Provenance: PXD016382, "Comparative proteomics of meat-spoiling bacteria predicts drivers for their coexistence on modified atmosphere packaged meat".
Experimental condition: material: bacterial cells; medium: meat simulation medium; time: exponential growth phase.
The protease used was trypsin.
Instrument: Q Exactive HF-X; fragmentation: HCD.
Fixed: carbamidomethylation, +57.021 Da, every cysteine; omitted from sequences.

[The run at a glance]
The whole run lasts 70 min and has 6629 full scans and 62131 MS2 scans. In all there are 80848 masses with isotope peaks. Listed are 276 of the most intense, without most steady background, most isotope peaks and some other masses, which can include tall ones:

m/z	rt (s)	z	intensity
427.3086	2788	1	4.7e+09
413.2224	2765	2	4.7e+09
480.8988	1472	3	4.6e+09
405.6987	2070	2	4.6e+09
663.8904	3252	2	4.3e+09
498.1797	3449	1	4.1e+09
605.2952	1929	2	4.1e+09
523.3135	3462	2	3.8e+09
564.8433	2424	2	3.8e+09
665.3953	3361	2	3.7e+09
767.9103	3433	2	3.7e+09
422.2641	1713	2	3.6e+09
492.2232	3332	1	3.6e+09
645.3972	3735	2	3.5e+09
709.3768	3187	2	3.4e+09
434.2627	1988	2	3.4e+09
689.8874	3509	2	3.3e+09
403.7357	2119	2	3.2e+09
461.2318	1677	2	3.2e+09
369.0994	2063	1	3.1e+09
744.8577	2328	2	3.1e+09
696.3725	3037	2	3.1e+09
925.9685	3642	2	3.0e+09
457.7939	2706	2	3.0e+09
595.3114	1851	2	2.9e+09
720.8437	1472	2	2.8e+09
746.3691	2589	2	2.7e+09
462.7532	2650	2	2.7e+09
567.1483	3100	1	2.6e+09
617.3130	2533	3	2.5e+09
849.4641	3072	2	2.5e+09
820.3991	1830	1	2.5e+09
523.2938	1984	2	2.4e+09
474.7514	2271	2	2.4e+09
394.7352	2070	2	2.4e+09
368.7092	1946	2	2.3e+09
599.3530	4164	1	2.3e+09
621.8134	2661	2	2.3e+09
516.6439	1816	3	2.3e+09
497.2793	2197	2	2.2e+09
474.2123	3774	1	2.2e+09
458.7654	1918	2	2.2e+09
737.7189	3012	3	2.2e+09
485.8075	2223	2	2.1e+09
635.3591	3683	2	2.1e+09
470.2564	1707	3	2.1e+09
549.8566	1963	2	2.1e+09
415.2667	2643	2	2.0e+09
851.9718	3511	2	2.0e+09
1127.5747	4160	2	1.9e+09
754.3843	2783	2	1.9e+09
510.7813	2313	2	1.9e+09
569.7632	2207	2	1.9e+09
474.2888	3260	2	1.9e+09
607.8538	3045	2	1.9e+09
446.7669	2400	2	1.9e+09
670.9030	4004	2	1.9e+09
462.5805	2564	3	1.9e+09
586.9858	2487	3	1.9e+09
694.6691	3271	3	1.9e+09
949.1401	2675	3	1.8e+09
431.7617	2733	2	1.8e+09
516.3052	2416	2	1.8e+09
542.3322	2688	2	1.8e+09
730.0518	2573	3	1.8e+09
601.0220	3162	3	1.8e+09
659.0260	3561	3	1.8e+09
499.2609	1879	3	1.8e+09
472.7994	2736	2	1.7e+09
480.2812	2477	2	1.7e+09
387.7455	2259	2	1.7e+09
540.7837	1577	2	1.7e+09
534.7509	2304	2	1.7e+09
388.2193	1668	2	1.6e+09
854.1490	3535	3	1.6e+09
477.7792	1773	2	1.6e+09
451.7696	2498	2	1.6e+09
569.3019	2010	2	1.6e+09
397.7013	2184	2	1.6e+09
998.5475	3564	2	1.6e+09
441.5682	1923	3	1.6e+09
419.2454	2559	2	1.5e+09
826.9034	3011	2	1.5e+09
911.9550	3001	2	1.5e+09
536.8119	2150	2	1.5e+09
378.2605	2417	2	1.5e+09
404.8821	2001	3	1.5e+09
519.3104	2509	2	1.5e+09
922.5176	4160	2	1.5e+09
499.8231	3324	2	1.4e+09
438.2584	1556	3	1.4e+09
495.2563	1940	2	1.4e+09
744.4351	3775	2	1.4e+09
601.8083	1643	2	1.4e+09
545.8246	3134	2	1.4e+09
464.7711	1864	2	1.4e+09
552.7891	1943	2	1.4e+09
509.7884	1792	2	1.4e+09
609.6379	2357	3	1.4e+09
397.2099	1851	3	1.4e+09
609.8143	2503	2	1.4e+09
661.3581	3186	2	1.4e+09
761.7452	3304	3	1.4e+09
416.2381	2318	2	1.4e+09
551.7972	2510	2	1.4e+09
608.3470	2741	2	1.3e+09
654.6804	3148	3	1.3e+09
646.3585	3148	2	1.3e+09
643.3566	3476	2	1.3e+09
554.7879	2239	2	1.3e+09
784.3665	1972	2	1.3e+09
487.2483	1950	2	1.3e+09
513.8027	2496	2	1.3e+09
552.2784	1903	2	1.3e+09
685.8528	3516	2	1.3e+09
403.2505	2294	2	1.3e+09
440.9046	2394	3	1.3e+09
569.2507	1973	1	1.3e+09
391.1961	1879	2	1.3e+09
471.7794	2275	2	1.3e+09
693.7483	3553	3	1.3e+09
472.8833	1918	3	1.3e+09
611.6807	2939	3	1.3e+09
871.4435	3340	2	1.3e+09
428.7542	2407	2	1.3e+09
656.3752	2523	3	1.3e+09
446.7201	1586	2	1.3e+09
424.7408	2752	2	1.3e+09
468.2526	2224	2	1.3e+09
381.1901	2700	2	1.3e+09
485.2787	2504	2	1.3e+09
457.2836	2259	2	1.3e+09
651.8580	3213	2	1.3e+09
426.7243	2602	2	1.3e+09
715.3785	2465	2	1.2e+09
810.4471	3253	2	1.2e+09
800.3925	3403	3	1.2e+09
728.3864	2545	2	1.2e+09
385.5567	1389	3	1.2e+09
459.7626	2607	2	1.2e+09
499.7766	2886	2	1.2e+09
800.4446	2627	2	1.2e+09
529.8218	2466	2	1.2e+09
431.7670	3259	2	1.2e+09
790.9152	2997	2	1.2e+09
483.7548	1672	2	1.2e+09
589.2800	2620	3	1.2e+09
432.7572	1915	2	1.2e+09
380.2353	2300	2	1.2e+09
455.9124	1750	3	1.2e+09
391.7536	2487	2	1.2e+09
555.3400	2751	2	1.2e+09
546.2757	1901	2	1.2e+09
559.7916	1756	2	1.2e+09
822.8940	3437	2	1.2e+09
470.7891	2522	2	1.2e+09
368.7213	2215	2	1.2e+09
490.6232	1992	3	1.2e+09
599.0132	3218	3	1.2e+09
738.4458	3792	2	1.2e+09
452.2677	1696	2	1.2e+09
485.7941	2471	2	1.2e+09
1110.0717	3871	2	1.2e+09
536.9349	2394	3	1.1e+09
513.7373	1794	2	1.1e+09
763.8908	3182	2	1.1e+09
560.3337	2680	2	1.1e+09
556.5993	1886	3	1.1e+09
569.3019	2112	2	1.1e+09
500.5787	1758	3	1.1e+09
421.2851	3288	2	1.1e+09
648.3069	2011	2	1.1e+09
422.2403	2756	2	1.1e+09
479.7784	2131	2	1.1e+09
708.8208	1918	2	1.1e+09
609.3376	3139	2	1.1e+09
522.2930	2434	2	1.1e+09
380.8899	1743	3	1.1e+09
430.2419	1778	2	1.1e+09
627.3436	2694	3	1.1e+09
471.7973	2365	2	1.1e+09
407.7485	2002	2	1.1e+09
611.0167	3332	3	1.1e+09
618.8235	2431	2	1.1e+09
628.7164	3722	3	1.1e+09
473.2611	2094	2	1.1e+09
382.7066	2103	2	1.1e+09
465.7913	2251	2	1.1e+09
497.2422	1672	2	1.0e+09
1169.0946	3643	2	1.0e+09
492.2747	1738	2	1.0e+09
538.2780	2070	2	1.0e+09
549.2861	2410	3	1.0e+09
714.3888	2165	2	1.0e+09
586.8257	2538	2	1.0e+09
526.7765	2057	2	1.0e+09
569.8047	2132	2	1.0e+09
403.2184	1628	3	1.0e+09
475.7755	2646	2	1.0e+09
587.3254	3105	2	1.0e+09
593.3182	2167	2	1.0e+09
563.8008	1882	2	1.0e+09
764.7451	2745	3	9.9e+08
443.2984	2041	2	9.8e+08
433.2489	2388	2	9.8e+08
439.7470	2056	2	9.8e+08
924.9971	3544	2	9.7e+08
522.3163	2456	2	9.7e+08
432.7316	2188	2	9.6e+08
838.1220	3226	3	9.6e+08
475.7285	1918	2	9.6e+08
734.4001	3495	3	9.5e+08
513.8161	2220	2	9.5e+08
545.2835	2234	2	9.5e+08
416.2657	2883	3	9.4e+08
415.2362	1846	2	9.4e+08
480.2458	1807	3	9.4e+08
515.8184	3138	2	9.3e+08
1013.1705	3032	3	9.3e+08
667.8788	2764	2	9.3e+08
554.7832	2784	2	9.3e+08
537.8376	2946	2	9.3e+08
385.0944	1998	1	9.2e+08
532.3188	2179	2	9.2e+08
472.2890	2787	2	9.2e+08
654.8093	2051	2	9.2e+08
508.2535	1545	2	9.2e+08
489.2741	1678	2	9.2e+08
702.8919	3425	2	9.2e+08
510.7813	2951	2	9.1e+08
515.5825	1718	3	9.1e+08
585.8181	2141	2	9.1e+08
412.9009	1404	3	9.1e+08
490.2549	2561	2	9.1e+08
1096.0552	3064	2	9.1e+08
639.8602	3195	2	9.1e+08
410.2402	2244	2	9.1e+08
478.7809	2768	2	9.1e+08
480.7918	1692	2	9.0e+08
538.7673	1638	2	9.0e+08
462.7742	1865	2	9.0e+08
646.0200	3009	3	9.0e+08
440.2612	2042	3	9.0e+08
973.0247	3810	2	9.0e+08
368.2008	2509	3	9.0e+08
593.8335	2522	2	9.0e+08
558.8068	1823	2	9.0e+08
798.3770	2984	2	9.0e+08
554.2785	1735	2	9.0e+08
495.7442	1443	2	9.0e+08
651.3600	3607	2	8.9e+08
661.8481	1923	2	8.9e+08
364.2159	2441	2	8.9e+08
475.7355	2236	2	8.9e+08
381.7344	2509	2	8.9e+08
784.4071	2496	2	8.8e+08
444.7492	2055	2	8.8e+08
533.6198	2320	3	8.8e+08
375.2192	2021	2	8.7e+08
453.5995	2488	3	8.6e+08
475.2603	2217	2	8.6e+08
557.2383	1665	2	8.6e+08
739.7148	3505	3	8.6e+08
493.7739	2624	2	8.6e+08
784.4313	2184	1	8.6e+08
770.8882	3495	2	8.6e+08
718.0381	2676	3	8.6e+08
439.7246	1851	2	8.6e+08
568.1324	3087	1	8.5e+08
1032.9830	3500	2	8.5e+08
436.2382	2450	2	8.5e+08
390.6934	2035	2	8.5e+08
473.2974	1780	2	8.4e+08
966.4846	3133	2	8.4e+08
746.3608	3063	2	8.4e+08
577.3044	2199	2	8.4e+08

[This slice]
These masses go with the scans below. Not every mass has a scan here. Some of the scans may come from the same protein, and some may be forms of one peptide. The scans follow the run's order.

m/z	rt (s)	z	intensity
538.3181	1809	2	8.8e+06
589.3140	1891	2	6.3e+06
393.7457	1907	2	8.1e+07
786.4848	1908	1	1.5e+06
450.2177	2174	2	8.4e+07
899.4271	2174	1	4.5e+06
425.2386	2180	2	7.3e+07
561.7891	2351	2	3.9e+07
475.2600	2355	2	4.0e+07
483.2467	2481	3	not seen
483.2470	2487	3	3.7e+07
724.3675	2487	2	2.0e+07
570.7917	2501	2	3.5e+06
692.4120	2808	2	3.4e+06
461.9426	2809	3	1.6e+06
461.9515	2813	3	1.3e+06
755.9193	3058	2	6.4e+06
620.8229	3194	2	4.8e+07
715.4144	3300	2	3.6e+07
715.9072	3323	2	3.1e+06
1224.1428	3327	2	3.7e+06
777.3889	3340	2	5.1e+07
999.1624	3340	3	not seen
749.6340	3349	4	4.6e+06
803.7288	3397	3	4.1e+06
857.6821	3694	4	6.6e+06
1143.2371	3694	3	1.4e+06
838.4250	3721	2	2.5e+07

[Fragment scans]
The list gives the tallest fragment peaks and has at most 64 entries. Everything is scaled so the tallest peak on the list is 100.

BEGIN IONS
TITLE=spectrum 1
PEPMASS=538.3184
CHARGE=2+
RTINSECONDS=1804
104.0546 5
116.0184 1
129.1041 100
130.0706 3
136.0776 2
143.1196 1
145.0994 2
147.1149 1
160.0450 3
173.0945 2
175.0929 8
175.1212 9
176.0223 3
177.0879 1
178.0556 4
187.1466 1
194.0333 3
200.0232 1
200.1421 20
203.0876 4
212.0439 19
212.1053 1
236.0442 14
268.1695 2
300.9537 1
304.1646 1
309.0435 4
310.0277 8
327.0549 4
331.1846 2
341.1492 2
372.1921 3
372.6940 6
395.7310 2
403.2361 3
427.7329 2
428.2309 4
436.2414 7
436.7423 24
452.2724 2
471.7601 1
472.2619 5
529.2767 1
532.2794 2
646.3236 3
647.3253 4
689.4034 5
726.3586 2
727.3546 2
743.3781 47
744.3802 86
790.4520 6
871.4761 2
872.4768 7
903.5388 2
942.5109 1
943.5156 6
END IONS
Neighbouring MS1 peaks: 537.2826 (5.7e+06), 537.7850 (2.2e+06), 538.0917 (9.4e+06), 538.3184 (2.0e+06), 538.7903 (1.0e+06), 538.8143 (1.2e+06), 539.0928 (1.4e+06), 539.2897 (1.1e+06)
Annotation:
  145.10 a_2
  173.09 b_2
  175.12 y_1
  268.17 b_3-H2O
  395.73 y_7++
  452.27 y_8++
  689.40 y_6
  790.45 y_7
  903.54 y_8
Ranking:
- ATLTGTDLKR, 55%
- something else, 45%

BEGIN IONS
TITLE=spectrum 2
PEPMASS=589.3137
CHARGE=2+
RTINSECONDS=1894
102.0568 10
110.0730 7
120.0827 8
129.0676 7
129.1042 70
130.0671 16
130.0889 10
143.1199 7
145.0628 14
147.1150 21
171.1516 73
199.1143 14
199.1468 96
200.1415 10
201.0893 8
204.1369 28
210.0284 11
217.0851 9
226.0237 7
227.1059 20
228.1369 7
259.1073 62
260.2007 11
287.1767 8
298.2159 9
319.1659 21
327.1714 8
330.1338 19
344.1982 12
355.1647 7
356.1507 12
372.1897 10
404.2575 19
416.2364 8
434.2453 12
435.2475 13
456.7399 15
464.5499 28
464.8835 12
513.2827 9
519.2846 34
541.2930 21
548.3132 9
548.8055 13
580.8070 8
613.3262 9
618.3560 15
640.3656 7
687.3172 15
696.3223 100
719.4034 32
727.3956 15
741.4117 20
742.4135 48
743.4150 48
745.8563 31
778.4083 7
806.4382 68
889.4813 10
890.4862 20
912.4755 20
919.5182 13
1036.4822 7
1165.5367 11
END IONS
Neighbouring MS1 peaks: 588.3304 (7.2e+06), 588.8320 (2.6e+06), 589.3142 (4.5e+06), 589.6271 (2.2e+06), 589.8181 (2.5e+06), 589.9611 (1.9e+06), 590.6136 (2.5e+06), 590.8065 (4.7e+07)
Annotation:
  129.10 y_1-H2O
  130.09 y_1-NH3
  145.06 b_2
  147.12 y_1
  259.11 b_3
  344.20 a_4
  355.16 b_4-NH3
  372.19 b_4
  404.26 y_4
  519.28 y_5
  580.81 prec-NH3++
  618.36 y_6
  719.40 y_7
  806.44 y_8
  919.52 y_9
Ranking:
- SGNLSTVN[Deamidated]GTVK, 99%

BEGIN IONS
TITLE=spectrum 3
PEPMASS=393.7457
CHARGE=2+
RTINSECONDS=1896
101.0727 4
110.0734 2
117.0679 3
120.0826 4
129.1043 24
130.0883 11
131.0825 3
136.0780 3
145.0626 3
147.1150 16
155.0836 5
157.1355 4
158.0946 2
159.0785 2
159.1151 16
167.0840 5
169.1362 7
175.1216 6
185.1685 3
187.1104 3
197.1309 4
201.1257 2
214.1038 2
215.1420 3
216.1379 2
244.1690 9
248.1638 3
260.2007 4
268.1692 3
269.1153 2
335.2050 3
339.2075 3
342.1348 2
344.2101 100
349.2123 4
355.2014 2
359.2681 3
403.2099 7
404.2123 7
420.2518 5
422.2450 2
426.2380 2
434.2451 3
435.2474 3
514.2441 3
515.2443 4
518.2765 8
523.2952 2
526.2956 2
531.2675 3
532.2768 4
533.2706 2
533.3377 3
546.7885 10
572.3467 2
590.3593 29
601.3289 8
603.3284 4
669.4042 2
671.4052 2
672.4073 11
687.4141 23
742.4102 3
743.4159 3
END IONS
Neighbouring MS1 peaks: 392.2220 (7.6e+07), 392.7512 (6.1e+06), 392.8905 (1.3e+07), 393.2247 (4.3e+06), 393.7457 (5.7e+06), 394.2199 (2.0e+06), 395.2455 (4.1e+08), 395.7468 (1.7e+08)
Annotation:
  129.10 y_1-H2O
  130.09 y_1-NH3
  147.12 y_1
  155.08 internal PG
  169.14 a_2
  197.13 b_2
  248.16 y_2
  268.17 internal PGL
  335.21 y_7-H2O++
  339.21 internal PGLA
  344.21 y_7++
  349.21 y_3
  420.25 y_4
  533.34 y_5
  572.35 y_6-H2O
  590.36 y_6
  669.40 y_7-H2O
  687.41 y_7
Ranking:
- VPGLATTK, 99%

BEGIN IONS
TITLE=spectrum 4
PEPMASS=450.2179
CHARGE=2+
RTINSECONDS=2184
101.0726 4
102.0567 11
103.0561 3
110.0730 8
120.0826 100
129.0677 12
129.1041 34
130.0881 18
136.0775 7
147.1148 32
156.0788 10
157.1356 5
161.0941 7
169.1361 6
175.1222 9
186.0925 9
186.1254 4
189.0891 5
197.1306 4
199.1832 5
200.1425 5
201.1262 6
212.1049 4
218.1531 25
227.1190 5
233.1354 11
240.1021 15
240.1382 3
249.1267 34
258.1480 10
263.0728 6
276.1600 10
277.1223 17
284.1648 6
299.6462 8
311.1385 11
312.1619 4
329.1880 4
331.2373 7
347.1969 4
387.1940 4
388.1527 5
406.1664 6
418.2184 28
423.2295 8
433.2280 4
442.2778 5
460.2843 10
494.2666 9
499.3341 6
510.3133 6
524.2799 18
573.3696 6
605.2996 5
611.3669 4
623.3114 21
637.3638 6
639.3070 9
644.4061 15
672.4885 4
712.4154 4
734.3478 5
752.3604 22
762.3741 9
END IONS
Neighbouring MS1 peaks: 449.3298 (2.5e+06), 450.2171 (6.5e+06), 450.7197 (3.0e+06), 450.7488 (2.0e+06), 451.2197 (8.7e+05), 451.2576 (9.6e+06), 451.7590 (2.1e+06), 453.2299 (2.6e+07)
Annotation:
  102.06 E immonium
  120.08 F immonium
  129.10 y_1-H2O
  130.09 y_1-NH3
  147.11 y_1
  200.14 y_2-H2O
  201.13 y_2-NH3
  218.15 y_2
  249.13 a_2
  277.12 b_2
  312.16 y_5++
  329.19 y_3-H2O
  347.20 y_3
  388.15 b_3-H2O
  406.17 b_3
  494.27 y_4
  605.30 y_5-H2O
  623.31 y_5
  734.35 y_6-H2O
  752.36 y_6
Ranking:
- FEEFEAK, 99%

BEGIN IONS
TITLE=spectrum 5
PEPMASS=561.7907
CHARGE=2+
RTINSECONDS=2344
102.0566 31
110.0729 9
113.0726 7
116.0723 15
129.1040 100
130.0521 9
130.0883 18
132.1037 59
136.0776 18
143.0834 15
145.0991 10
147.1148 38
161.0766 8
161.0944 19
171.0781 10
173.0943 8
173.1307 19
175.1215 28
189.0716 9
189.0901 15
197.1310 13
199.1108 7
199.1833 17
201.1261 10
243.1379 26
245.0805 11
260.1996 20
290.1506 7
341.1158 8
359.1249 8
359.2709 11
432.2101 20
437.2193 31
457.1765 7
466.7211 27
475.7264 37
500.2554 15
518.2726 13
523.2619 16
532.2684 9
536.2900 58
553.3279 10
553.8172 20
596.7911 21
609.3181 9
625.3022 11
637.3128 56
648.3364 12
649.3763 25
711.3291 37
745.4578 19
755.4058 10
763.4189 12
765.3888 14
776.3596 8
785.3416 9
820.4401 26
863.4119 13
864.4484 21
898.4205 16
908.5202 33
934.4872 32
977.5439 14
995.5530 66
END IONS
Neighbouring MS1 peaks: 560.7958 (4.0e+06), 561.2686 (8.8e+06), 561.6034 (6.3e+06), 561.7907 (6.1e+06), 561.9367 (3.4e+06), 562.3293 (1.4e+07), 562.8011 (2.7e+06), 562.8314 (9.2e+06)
Annotation:
  161.09 a_2
  171.08 b_2-H2O
  175.12 y_1
  189.09 b_2
  290.15 y_2
  437.22 y_3
  457.18 b_5-NH3
  518.27 y_9++
  536.29 y_4
  649.38 y_5
  763.42 y_6
  820.44 y_7
  934.49 y_8
Ranking:
- STNGNIVFDR, 99%
Apparently also in the isolation window: KSYGSLEVLK/2 at m/z 562.33, with y_1 147.11, y_2 260.20, y_3 359.27, b_5 523.26, y_7 745.46, b_7 765.39, y_8 908.52, b_9 977.54, y_9 995.55

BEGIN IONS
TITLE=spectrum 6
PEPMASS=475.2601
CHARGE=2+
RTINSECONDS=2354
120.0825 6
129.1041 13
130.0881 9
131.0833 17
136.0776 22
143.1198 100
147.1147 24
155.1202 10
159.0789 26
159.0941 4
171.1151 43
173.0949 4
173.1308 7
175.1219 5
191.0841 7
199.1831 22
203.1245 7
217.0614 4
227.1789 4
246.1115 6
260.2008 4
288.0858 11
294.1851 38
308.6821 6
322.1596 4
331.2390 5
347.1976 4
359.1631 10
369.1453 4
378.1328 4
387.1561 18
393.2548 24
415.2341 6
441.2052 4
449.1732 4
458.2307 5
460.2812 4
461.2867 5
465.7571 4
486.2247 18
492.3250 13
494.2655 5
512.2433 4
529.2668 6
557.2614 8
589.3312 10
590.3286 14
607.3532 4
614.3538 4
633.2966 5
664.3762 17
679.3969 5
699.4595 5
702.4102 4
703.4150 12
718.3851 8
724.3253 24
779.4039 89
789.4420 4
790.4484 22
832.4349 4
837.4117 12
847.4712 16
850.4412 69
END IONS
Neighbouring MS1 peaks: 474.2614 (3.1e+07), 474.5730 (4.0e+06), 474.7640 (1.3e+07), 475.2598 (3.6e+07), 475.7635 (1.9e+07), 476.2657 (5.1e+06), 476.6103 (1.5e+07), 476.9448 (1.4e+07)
Annotation:
  120.08 F immonium
  129.10 y_1-H2O
  130.09 y_1-NH3
  143.12 a_2
  147.11 y_1
  171.12 b_2
  288.09 internal N[Deamidated]GD
  294.19 y_2
  387.16 internal N[Deamidated]GDV
  393.25 y_3
  492.33 y_4
  529.27 a_6
  557.26 b_6
  590.33 y_5-NH3
  607.35 y_5
  664.38 y_6
  779.40 y_7
  832.43 y_8-H2O
  850.44 y_8
Ranking:
- VAN[Deamidated]GDVVFK, 99%

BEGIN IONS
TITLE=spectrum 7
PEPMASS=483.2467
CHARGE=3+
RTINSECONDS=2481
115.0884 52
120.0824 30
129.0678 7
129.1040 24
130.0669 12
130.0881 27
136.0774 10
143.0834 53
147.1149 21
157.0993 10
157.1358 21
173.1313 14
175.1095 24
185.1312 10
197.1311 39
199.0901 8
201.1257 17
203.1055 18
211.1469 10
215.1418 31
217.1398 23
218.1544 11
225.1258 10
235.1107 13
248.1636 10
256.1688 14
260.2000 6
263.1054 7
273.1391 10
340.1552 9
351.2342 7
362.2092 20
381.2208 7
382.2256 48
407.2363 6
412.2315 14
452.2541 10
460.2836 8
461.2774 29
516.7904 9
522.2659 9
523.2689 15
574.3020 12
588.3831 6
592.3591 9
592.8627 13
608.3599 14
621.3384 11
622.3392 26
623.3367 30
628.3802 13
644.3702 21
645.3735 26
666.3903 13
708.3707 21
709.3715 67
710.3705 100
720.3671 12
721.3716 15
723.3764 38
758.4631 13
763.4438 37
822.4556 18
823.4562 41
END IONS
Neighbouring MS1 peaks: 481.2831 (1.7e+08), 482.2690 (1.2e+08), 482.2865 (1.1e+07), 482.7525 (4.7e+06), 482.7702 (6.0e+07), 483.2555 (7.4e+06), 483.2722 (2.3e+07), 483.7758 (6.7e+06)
Annotation:
  129.10 y_1-H2O
  130.09 y_1-NH3
  147.11 y_1
  201.13 y_2-NH3
  218.15 y_2
  273.14 a_2
  351.23 y_6++
  460.28 y_4
  516.79 y_9++
  574.30 y_10++
  588.38 y_5
Ranking:
- NWDSEDIKIEAK, 90%
Apparently also in the isolation window: AALSVDM[Oxidation]LK/2 at m/z 482.27, with b_2 143.08, b_3 256.17, y_2 260.20, y_3 407.24, y_4 522.27, y_5 621.34, y_6 708.37

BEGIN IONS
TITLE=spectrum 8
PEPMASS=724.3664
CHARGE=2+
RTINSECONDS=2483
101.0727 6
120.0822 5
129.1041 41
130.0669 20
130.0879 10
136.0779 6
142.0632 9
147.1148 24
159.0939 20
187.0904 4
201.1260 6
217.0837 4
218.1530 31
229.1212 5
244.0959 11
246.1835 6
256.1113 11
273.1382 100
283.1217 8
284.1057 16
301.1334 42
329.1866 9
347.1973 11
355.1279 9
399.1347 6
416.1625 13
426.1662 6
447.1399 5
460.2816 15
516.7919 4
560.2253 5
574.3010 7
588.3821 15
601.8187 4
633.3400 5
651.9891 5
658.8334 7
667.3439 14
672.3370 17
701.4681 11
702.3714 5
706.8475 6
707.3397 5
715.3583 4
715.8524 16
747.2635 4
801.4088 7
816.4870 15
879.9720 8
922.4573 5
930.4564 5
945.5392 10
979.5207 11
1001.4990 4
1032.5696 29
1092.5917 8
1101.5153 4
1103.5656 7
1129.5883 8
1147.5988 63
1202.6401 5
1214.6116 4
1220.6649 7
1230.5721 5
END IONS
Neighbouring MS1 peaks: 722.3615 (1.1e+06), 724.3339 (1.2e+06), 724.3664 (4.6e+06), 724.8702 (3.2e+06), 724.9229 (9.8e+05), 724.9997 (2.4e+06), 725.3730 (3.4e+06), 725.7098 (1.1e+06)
The same neutral mass as scan 7, at another charge and at about the same time. The peaks in common include that scan's y_1, y_2, y_4, y_5, y_9++ and y_10++.
Annotation:
  129.10 y_1-H2O
  130.09 y_1-NH3
  147.11 y_1
  159.09 W immonium
  201.13 y_2-NH3
  217.08 internal SE
  218.15 y_2
  229.12 internal DI
  273.14 a_2
  283.12 b_2-H2O
  284.11 b_2-NH3
  301.13 b_2
  329.19 y_3-H2O
  347.20 y_3
  399.13 b_3-NH3
  416.16 b_3
  447.14 internal DSED
  460.28 y_4
  516.79 y_9++
  574.30 y_10++
  588.38 y_5
  658.83 y_11-NH3++
  667.34 y_11++
  701.47 y_6
  715.36 prec-H2O++
  715.85 prec-NH3++
  747.26 b_6
  816.49 y_7
  945.54 y_8
  1032.57 y_9
  1129.59 y_10-H2O
  1147.60 y_10
  1230.57 b_10
Ranking:
- NWDSEDIKIEAK, 99%

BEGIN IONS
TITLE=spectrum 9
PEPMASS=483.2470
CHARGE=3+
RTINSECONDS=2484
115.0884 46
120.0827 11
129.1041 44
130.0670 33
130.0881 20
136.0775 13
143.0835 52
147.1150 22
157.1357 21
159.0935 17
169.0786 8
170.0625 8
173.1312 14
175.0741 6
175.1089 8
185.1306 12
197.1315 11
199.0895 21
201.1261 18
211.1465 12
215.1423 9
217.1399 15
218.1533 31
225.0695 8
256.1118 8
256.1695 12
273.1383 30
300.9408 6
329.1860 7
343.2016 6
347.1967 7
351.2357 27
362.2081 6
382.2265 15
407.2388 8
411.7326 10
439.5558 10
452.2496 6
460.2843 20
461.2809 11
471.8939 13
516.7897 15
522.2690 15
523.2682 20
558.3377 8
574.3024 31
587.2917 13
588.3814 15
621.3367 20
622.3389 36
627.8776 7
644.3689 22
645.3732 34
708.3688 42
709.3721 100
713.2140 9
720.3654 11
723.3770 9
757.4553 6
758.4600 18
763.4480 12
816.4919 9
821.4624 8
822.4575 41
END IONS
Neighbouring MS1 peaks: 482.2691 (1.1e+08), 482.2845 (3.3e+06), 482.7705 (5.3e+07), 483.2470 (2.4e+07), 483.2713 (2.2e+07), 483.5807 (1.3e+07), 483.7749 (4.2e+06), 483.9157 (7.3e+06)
The same precursor as scan 7 and at about the same time. Recurring here: scan 7's y_1, y_2, y_4, y_5, y_6++, y_9++ and y_10++.
Annotation:
  129.10 y_1-H2O
  130.09 y_1-NH3
  147.12 y_1
  159.09 W immonium
  201.13 y_2-NH3
  218.15 y_2
  273.14 a_2
  329.19 y_3-H2O
  347.20 y_3
  351.24 y_6++
  460.28 y_4
  516.79 y_9++
  574.30 y_10++
  588.38 y_5
  816.49 y_7
Ranking:
- NWDSEDIKIEAK, 99%
Apparently also in the isolation window: AALSVDM[Oxidation]LK/2 at m/z 482.27, with b_2 143.08, b_3 256.17, b_4 343.20, y_3 407.24, y_4 522.27, y_5 621.34, y_6 708.37

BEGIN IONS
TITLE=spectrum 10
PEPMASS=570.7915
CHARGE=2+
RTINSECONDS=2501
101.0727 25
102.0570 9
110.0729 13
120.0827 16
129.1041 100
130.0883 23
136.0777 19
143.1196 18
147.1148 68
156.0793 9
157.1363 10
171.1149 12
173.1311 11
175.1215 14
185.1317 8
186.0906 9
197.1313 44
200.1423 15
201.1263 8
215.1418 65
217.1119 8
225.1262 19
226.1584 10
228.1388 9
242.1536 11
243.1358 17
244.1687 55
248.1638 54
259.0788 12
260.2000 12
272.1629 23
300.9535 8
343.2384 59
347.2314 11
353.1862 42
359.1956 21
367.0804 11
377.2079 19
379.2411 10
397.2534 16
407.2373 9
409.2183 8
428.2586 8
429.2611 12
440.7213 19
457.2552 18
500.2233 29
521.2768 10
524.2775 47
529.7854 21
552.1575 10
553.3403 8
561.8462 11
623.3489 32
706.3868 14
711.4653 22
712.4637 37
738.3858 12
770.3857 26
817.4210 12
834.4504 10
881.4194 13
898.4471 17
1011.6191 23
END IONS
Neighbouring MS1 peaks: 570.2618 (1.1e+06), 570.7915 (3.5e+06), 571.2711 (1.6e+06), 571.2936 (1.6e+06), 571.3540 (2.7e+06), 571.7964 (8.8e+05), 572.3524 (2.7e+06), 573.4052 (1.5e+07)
Annotation:
  101.07 Q immonium
  102.06 a_1
  120.08 F immonium
  129.10 y_1-H2O
  130.09 y_1-NH3
  147.11 y_1
  215.14 a_2
  225.13 b_2-H2O
  243.14 b_2
  248.16 y_2
  353.19 b_3-H2O
  359.20 y_3-H2O
  377.21 y_3
  440.72 y_7-H2O++
  500.22 b_4-H2O
  524.28 y_4
  623.35 y_5
  706.39 y_6-CH4SO
  770.39 y_6
  834.45 y_7-CH4SO
  881.42 y_7-NH3
  898.45 y_7
Ranking:
- ELQM[Oxidation]VFETK, 99%

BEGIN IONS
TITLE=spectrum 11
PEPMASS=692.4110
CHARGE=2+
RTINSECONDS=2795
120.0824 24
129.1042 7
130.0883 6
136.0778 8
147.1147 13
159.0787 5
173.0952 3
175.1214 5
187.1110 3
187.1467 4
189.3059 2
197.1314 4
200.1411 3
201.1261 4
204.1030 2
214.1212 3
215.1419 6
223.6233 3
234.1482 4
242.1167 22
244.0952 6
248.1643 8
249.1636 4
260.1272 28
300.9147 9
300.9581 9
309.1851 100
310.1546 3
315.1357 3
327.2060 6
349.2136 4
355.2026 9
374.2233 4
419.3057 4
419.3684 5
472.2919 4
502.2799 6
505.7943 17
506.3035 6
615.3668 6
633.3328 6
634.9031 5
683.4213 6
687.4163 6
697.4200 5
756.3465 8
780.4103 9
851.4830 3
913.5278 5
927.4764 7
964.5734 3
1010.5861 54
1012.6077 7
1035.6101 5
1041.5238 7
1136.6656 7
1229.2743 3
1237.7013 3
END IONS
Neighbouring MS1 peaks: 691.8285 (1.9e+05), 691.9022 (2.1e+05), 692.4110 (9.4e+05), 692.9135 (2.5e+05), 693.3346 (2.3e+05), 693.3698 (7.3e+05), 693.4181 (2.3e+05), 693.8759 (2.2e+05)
Relative to scan 3, the neutral mass is about 597.33 Da heavier. Recurring here: scan 3's y_1, y_2, y_3 and y_7.
Annotation:
  129.10 y_1-H2O
  130.09 y_1-NH3
  147.11 y_1
  187.11 a_2
  248.16 y_2
  349.21 y_3
  634.90 y_12++
  687.42 y_7
  851.48 b_8
  964.57 b_9
  1035.61 b_10
  1136.67 b_11
  1237.70 b_12
Ranking:
- DVNIRVPGLATTK, 90%

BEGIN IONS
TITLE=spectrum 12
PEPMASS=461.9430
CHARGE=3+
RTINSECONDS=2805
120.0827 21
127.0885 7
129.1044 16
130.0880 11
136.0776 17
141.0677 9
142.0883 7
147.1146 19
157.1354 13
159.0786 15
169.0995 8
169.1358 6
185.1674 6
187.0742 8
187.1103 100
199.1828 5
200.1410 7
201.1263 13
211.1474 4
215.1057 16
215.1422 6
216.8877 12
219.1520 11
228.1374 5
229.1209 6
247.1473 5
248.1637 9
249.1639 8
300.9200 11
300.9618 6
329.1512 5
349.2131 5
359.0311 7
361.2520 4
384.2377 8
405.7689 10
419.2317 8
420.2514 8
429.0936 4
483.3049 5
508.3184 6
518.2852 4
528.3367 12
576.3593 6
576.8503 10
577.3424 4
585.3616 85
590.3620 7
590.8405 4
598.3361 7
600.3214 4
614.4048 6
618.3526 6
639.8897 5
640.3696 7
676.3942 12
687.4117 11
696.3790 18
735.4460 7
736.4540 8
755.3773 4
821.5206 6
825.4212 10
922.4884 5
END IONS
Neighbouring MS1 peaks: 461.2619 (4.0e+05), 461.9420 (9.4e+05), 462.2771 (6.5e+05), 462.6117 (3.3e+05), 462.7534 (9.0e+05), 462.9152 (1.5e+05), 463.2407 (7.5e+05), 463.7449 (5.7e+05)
The same neutral mass as scan 11, at another charge and at about the same time. Shared peaks include that scan's y_1, y_2, y_3 and y_7.
Annotation:
  129.10 y_1-H2O
  130.09 y_1-NH3
  147.11 y_1
  187.11 a_2
  200.14 internal NI-CO
  215.11 b_2
  228.14 internal NI
  248.16 y_2
  329.15 b_3
  349.21 y_3
  384.24 internal NIR
  420.25 y_4
  528.34 y_10++
  576.36 y_11-H2O++
  576.85 y_11-NH3++
  585.36 y_11++
  590.36 y_6
  598.34 b_5
  687.41 y_7
Ranking:
- DVNIRVPGLATTK, 99%

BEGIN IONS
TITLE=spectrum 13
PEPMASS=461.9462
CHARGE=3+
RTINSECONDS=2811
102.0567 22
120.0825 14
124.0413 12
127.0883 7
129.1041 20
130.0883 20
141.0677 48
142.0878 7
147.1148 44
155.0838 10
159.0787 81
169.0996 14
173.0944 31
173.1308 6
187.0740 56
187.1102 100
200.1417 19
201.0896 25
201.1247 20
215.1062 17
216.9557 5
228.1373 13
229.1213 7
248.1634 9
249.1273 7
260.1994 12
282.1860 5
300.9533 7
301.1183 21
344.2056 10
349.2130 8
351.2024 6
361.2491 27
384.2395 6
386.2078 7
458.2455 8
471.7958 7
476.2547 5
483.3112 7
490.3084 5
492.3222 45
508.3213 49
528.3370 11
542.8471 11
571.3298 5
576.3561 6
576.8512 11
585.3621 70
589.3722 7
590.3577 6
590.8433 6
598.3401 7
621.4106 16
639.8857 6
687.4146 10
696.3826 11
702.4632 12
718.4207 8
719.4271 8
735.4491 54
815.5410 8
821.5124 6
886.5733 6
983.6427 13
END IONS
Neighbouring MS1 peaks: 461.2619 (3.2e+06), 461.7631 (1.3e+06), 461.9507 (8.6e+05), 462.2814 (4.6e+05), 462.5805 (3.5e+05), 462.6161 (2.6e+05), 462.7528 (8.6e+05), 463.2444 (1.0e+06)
Same neutral mass as scan 11, in a different charge state and at about the same time. Recurring here: scan 11's y_1, y_2, y_3 and y_7.
Annotation:
  129.10 y_1-H2O
  130.09 y_1-NH3
  147.11 y_1
  187.11 a_2
  215.11 b_2
  248.16 y_2
  344.21 y_7++
  349.21 y_3
  384.24 internal NIR
  471.80 y_9++
  483.31 internal VNIR
  528.34 y_10++
  576.36 y_11-H2O++
  576.85 y_11-NH3++
  585.36 y_11++
  590.36 y_6
  598.34 b_5
  687.41 y_7
Ranking:
- DVNIRVPGLATTK, 90%
Apparently also in the isolation window: GENIFTIK/2 at m/z 461.26, with b_2 187.07, y_2 260.20, b_3 301.12, y_3 361.25, y_4 508.32, y_6 735.45

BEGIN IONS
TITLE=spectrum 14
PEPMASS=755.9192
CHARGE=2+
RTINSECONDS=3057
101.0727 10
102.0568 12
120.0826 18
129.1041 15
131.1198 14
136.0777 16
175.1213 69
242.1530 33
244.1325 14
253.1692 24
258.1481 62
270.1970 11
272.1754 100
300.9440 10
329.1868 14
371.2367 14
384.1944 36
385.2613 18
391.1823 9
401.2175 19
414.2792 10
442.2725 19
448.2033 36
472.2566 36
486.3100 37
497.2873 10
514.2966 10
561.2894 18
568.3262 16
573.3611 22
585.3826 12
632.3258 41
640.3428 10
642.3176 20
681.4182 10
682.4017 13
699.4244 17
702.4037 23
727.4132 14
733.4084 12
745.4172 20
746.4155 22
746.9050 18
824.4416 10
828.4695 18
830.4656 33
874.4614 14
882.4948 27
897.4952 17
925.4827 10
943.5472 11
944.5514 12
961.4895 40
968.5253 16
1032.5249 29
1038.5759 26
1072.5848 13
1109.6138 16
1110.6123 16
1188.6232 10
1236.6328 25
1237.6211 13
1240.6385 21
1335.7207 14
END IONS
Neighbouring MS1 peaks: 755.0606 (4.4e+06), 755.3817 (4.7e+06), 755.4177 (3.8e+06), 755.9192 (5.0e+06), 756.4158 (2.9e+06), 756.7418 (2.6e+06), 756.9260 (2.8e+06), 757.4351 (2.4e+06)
Annotation:
  102.06 E immonium
  120.08 F immonium
  136.08 Y immonium
  175.12 y_1
  253.17 b_2-NH3
  270.20 b_2
  384.19 y_3-NH3
  401.22 y_3
  472.26 b_4
  497.29 y_4-NH3
  514.30 y_4
  568.33 b_5-NH3
  746.42 prec-H2O++
  746.91 prec-NH3++
  824.44 y_6
  925.48 y_7
  1038.58 y_8
  1109.61 b_9
  1110.61 b_9 M+1
  1240.64 y_10
  1335.72 b_11
Ranking:
- IRSDLTFYLPER picked at isotope +1, 99%

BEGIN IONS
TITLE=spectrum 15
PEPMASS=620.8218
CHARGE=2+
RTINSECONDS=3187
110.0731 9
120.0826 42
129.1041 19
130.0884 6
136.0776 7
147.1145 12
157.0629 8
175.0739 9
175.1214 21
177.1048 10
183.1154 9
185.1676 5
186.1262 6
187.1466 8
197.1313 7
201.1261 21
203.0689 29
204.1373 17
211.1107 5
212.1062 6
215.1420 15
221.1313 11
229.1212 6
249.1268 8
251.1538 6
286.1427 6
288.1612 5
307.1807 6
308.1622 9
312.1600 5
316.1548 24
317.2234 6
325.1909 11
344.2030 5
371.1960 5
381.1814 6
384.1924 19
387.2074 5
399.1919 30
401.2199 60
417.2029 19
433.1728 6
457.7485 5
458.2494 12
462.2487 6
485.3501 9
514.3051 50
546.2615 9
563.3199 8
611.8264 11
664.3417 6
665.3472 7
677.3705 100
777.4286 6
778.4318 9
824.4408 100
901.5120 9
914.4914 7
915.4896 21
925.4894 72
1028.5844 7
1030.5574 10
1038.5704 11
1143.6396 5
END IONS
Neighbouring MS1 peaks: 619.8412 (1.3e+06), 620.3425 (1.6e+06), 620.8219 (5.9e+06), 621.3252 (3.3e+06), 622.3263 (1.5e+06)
Annotation:
  120.08 F immonium
  136.08 Y immonium
  175.07 a_2
  175.12 y_1
  187.15 internal LT-CO
  197.13 internal LT-H2O
  201.13 internal DL-CO
  203.07 b_2
  215.14 internal LT
  221.13 internal TF-CO
  229.12 internal DL
  249.13 internal TF
  288.16 a_3
  316.15 b_3
  384.19 y_3-NH3
  399.19 b_4-H2O
  401.22 y_3
  417.20 b_4
  514.31 y_4
  546.26 b_5-H2O
  677.37 y_5
  824.44 y_6
  925.49 y_7
  1038.57 y_8
Ranking:
- SDLTFYLPER, 99%

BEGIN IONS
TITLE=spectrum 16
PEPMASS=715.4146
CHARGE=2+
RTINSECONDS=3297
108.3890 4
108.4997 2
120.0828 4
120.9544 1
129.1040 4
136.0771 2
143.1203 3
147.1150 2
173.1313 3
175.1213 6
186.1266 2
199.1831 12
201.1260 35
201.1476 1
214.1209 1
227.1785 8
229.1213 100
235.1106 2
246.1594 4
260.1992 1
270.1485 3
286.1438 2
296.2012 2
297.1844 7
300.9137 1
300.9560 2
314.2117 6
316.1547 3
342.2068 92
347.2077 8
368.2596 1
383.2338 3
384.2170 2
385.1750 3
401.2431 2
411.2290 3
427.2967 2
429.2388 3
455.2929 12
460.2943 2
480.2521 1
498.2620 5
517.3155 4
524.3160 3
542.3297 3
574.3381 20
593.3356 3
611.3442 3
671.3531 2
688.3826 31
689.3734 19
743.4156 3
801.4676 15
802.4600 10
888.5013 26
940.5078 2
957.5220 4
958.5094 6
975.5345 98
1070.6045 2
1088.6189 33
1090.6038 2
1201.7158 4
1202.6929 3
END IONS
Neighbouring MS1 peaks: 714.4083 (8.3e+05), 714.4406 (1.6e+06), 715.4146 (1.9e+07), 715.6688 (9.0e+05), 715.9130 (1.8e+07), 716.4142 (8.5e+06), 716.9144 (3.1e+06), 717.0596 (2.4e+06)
Annotation:
  175.12 y_1
  199.18 internal LL-CO
  201.13 a_2
  227.18 internal LL
  229.12 b_2
  246.16 y_2
  314.21 a_3
  342.21 b_3
  347.21 y_3
  401.24 internal LISS
  427.30 a_4
  455.29 b_4
  460.29 y_4
  517.32 y_5
  524.32 b_5-H2O
  542.33 b_5
  574.34 y_6
  611.34 b_6-H2O
  671.35 y_7-NH3
  688.38 y_7
  801.47 y_8
  888.50 y_9
  957.52 y_10-H2O
  958.51 y_10-NH3
  975.53 y_10
  1070.60 y_11-H2O
  1088.62 y_11
  1201.72 y_12
Ranking:
- DLLISSINGGITAR, 99%

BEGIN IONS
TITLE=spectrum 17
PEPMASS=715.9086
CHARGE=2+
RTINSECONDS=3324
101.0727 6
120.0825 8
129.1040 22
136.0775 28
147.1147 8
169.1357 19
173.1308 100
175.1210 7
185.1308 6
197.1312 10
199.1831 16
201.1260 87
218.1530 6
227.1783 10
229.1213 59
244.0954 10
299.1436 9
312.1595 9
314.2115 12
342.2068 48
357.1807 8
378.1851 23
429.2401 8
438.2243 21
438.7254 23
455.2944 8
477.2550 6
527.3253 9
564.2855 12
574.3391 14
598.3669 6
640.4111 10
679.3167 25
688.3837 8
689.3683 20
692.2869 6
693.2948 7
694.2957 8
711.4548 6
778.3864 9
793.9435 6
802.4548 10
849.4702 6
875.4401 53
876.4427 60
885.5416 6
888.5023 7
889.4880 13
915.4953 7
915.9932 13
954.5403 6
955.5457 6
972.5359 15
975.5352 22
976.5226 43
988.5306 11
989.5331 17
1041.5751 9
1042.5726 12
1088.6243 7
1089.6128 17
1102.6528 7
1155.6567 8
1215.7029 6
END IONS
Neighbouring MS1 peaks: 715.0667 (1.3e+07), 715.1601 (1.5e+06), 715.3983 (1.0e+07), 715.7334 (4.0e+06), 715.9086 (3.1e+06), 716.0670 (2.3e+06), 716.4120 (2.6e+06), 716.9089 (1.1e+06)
Against scan 16, this peptide measures about 0.99 Da heavier. Recurring here: that scan's b_2, b_3, b_4, y_1 and y_6. Shifted by that mass: scan 16's y_7 to 689.37, y_8 to 802.45, y_9 to 889.49, y_10 to 976.52, y_11 to 1089.61.
Annotation:
  175.12 y_1
  201.13 a_2
  229.12 b_2
  314.21 a_3
  342.21 b_3
  455.29 b_4
  574.34 y_6
  689.37 y_7
  802.45 y_8
  889.49 y_9
  976.52 y_10
  1089.61 y_11
Ranking:
- DLLISSIN[Deamidated]GGITAR, 98%

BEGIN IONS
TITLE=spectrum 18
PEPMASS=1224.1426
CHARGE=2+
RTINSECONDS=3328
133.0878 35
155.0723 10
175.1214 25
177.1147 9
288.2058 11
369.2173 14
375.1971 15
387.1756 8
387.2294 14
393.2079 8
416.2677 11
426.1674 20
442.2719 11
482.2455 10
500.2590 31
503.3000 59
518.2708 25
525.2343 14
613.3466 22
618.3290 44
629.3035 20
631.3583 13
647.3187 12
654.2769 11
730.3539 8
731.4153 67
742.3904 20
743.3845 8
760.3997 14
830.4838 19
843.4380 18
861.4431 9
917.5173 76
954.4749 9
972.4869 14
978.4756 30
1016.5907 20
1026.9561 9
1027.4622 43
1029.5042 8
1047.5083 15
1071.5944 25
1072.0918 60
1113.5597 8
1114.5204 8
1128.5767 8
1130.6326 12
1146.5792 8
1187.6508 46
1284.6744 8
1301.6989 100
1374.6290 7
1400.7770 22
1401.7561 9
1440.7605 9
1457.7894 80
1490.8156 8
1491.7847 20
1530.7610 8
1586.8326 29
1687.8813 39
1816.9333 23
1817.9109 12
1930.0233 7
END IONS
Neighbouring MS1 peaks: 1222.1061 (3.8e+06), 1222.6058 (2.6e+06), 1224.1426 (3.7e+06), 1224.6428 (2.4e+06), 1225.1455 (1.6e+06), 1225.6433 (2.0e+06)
Annotation:
  175.12 y_1
  288.21 y_2
  369.22 b_4-H2O
  387.23 b_4
  416.27 y_3
  500.26 b_5-H2O
  503.30 y_4
  518.27 b_5
  613.35 b_6-H2O
  618.33 y_5
  631.36 b_6
  731.42 y_6
  742.39 b_7-H2O
  760.40 b_7
  830.48 y_7
  843.44 b_8-H2O
  861.44 b_8
  917.52 y_8
  972.49 b_9-H2O
  1016.59 y_9
  1029.50 b_10-H2O
  1047.51 b_10
  1128.58 b_11-H2O
  1130.63 y_10
  1146.58 b_11
  1187.65 y_11
  1284.67 y_12-NH3
  1301.70 y_12
  1400.78 y_13
  1440.76 y_14-NH3
  1457.79 y_14
  1530.76 b_15
  1586.83 y_15
  1687.88 y_16
  1816.93 y_17
  1930.02 y_18
Ranking:
- LTATMLETEGVNGNVSVLDSQIR, 99%

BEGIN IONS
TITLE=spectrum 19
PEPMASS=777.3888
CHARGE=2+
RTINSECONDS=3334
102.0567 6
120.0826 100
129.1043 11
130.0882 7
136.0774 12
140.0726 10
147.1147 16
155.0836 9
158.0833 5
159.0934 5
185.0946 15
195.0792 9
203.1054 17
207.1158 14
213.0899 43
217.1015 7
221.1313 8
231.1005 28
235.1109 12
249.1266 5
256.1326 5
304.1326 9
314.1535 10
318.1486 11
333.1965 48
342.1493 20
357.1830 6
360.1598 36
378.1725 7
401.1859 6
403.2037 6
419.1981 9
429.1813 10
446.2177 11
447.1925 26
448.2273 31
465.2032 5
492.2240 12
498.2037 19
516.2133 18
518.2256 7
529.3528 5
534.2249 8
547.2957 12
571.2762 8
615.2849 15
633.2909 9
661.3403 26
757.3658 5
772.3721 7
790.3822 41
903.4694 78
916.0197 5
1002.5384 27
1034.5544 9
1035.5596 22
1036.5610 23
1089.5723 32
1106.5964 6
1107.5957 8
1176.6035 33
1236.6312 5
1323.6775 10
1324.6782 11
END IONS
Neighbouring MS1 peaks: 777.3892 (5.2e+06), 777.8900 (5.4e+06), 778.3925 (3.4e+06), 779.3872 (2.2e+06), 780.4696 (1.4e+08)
Annotation:
  102.06 a_1
  120.08 F immonium
  129.10 y_1-H2O
  130.09 y_1-NH3
  147.11 y_1
  159.09 W immonium
  203.11 a_2
  207.12 internal FS-CO
  213.09 b_2-H2O
  217.10 internal FS-H2O
  221.13 internal TF-CO
  231.10 b_2
  235.11 internal FS
  249.13 internal TF
  333.20 y_2
  357.18 internal IEN
  360.16 b_3-H2O
  378.17 b_3
  401.19 internal VDW
  447.19 b_4-H2O
  448.23 y_3
  465.20 b_4
  534.22 b_5-H2O
  547.30 y_4
  633.29 b_6-H2O
  661.34 y_5
  772.37 y_6-H2O
  790.38 y_6
  903.47 y_7
  1002.54 y_8
  1089.57 y_9
  1176.60 y_10
  1323.68 y_11
  1324.68 y_11 M+1
Ranking:
- ETFSSVIENVDWK, 99%

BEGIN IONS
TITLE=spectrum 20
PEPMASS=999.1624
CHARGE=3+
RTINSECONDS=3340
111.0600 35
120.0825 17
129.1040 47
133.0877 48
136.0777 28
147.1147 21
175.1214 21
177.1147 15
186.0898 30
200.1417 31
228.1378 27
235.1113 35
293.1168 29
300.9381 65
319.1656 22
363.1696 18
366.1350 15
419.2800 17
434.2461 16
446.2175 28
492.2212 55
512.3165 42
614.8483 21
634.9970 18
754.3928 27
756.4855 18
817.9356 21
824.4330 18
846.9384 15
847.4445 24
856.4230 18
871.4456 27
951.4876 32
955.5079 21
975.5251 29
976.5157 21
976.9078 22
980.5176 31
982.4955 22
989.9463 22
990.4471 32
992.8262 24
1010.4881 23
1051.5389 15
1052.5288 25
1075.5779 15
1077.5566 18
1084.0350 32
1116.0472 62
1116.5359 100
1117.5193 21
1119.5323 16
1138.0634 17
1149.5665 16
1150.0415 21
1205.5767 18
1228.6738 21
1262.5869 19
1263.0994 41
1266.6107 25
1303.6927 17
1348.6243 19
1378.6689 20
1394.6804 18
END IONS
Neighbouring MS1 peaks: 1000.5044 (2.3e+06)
Annotation:
  120.08 F immonium
  129.10 y_1-H2O
  147.11 y_1
  200.14 a_2
  228.14 b_2
  319.17 y_3
  846.94 y_15++
  847.44 y_15++ M+1
  975.53 b_8
  976.52 y_9
  992.83 prec-H2O+++
  1010.49 y_18++
  1077.56 y_10
  1116.05 b_19-H2O++
  1116.54 b_19-NH3++
  1378.67 y_13
Ranking:
- NITEKFEIPDDWKETATETLNTVGDK picked at isotope +1, 40%
- something else, 60%

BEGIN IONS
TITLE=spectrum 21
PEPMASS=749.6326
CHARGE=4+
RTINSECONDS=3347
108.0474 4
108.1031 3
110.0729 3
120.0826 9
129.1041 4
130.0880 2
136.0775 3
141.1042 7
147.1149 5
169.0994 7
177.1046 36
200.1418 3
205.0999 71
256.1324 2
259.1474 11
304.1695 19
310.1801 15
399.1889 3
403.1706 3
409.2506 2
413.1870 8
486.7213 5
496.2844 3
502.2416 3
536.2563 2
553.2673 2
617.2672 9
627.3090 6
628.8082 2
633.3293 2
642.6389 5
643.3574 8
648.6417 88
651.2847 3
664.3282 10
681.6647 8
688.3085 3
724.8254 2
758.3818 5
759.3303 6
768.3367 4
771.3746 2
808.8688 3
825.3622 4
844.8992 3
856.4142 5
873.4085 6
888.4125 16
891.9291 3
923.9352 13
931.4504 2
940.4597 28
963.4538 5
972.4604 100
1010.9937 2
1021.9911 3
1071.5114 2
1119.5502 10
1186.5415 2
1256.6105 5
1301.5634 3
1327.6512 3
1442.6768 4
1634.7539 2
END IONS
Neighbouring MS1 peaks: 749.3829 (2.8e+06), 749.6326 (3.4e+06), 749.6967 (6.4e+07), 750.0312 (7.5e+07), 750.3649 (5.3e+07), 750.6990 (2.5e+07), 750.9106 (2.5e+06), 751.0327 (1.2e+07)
Annotation: no assignments
Ranking: none found

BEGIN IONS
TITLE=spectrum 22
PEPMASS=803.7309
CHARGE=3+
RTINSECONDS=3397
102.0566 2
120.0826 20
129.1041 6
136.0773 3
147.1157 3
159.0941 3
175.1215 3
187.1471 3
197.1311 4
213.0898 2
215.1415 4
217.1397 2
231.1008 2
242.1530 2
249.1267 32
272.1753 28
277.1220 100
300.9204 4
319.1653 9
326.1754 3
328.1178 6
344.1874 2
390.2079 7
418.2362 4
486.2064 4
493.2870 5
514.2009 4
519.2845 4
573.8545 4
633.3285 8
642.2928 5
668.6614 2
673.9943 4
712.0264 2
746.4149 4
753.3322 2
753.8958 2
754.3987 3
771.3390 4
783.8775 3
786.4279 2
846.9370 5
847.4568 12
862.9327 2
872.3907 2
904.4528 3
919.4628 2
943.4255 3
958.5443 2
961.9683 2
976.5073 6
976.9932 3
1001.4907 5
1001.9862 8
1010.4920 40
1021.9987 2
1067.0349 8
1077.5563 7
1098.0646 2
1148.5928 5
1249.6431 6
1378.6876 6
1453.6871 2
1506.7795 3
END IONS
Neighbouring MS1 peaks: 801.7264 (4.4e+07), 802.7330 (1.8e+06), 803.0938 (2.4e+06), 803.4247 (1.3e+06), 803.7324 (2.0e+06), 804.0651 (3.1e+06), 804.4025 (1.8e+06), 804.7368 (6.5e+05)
Annotation:
  102.06 E immonium
  120.08 F immonium
  129.10 y_1-H2O
  147.12 y_1
  159.09 W immonium
  187.15 internal TL-CO
  197.13 internal TL-H2O
  213.09 internal PD
  215.14 internal TL
  231.10 internal ET
  249.13 a_2
  277.12 b_2
  319.17 y_3
  326.18 internal IPD
  328.12 internal PDD
  344.19 internal ETL
  390.21 b_3
  418.24 y_4
  514.20 internal PDDW
  519.28 y_5
  633.33 y_6
  642.29 internal PDDWK
  673.99 y_18+++
  746.41 y_7
  753.90 y_14++
  754.40 y_14++ M+1
  771.34 internal PDDWKE
  846.94 y_15++
  847.46 y_8
  904.45 y_16++
  961.97 y_17++
  976.51 y_9
  1001.49 y_18-H2O++
  1001.99 y_18-NH3++
  1010.49 y_18++
  1067.03 y_19++
  1077.56 y_10
  1148.59 y_11
  1249.64 y_12
  1378.69 y_13
  1506.78 y_14
Ranking:
- FEIPDDWKETATETLNTVGDK, 99%

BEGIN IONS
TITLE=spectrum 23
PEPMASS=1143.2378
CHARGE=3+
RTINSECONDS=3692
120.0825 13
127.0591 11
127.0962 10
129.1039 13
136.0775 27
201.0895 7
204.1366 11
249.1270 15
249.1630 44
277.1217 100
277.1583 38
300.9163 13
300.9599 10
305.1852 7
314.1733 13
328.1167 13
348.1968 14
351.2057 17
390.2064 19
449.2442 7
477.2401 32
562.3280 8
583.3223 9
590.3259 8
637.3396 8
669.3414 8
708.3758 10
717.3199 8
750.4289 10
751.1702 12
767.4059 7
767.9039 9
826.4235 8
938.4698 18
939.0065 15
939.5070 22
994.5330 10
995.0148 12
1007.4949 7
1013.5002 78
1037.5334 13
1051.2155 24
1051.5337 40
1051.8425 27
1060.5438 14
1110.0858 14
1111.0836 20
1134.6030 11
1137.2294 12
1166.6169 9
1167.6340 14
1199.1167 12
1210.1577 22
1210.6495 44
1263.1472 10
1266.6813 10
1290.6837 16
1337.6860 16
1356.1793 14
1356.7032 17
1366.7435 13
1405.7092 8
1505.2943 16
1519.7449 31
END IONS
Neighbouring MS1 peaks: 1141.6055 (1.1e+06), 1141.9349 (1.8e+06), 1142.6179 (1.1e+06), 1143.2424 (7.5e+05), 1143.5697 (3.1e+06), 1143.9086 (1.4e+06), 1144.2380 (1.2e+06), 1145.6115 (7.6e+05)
Against scan 22, the neutral mass is about 1018.52 Da heavier. Shared peaks include scan 22's b_2 and b_3. Moved by the same mass, divided by the ion's charge: that scan's y_3 to 1337.69 (y_13 here), y_14++ to 1263.15 (y_24++ here), y_15++ to 1356.18 (y_25++ here), y_18++ to 1519.74 (y_28++ here).
Annotation:
  120.08 F immonium
  129.10 y_1-H2O
  204.14 y_2
  249.13 a_2
  277.12 b_2
  328.12 internal PDD
  351.21 y_3
  390.21 b_3
  583.32 y_11++
  637.34 y_6
  669.34 y_13++
  708.38 y_7
  717.32 b_6
  826.42 y_16++
  938.47 y_9
  1013.50 b_8-H2O
  1037.53 y_10
  1134.60 y_22++
  1137.23 prec-H2O+++
  1199.12 y_23++
  1263.15 y_24++
  1337.69 y_13
  1356.18 y_25++
  1519.74 y_28++
Ranking:
- FEIPDDWKETATETLNTVGDKVTEAGTQFGK, 90%

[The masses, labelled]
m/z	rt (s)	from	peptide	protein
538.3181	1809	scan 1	ATLTGTDLKR (uncertain)	liaX, if the peptide is right
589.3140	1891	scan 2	SGNLSTVN[Deamidated]GTVK	liaX
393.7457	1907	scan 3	VPGLATTK	liaX
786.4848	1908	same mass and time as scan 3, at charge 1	VPGLATTK	liaX
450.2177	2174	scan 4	FEEFEAK	liaX
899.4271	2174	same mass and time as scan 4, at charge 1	FEEFEAK	liaX
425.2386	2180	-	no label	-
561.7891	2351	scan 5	STNGNIVFDR	liaX
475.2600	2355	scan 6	VAN[Deamidated]GDVVFK	liaX
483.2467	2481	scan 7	NWDSEDIKIEAK	liaX
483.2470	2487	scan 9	NWDSEDIKIEAK	liaX
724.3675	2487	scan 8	NWDSEDIKIEAK	liaX
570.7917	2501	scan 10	ELQM[Oxidation]VFETK	liaX
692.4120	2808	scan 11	DVNIRVPGLATTK	liaX
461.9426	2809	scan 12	DVNIRVPGLATTK	liaX
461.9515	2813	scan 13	DVNIRVPGLATTK	liaX
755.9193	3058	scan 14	IRSDLTFYLPER picked at isotope +1	liaX
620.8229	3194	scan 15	SDLTFYLPER	liaX
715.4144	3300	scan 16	DLLISSINGGITAR	liaX
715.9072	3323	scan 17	DLLISSIN[Deamidated]GGITAR	liaX
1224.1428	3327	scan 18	LTATMLETEGVNGNVSVLDSQIR	liaX
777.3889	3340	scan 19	ETFSSVIENVDWK	liaX
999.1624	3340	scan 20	NITEKFEIPDDWKETATETLNTVGDK picked at isotope +1 (only a guess)	liaX, if the peptide is right
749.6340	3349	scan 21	no label	-
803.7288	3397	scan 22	FEIPDDWKETATETLNTVGDK	liaX
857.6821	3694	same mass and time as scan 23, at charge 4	FEIPDDWKETATETLNTVGDKVTEAGTQFGK	liaX
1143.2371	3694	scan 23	FEIPDDWKETATETLNTVGDKVTEAGTQFGK	liaX
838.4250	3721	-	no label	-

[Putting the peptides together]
- Scans 2, 3, 4, 5, 6, 7, 8, 9, 10, 11, 12, 13, 14, 15, 16, 17, 18, 19, 22 and 23: 15 peptides of Daptomycin-sensing surface protein LiaX (liaX, A0AAW9JQL8). These scans cover residues 132-140, 201-231, 235-260, 279-299, 337-348, 364-370, 376-422 and 427-438 of its 528 residues. Scans 1 and 20 may belong here too.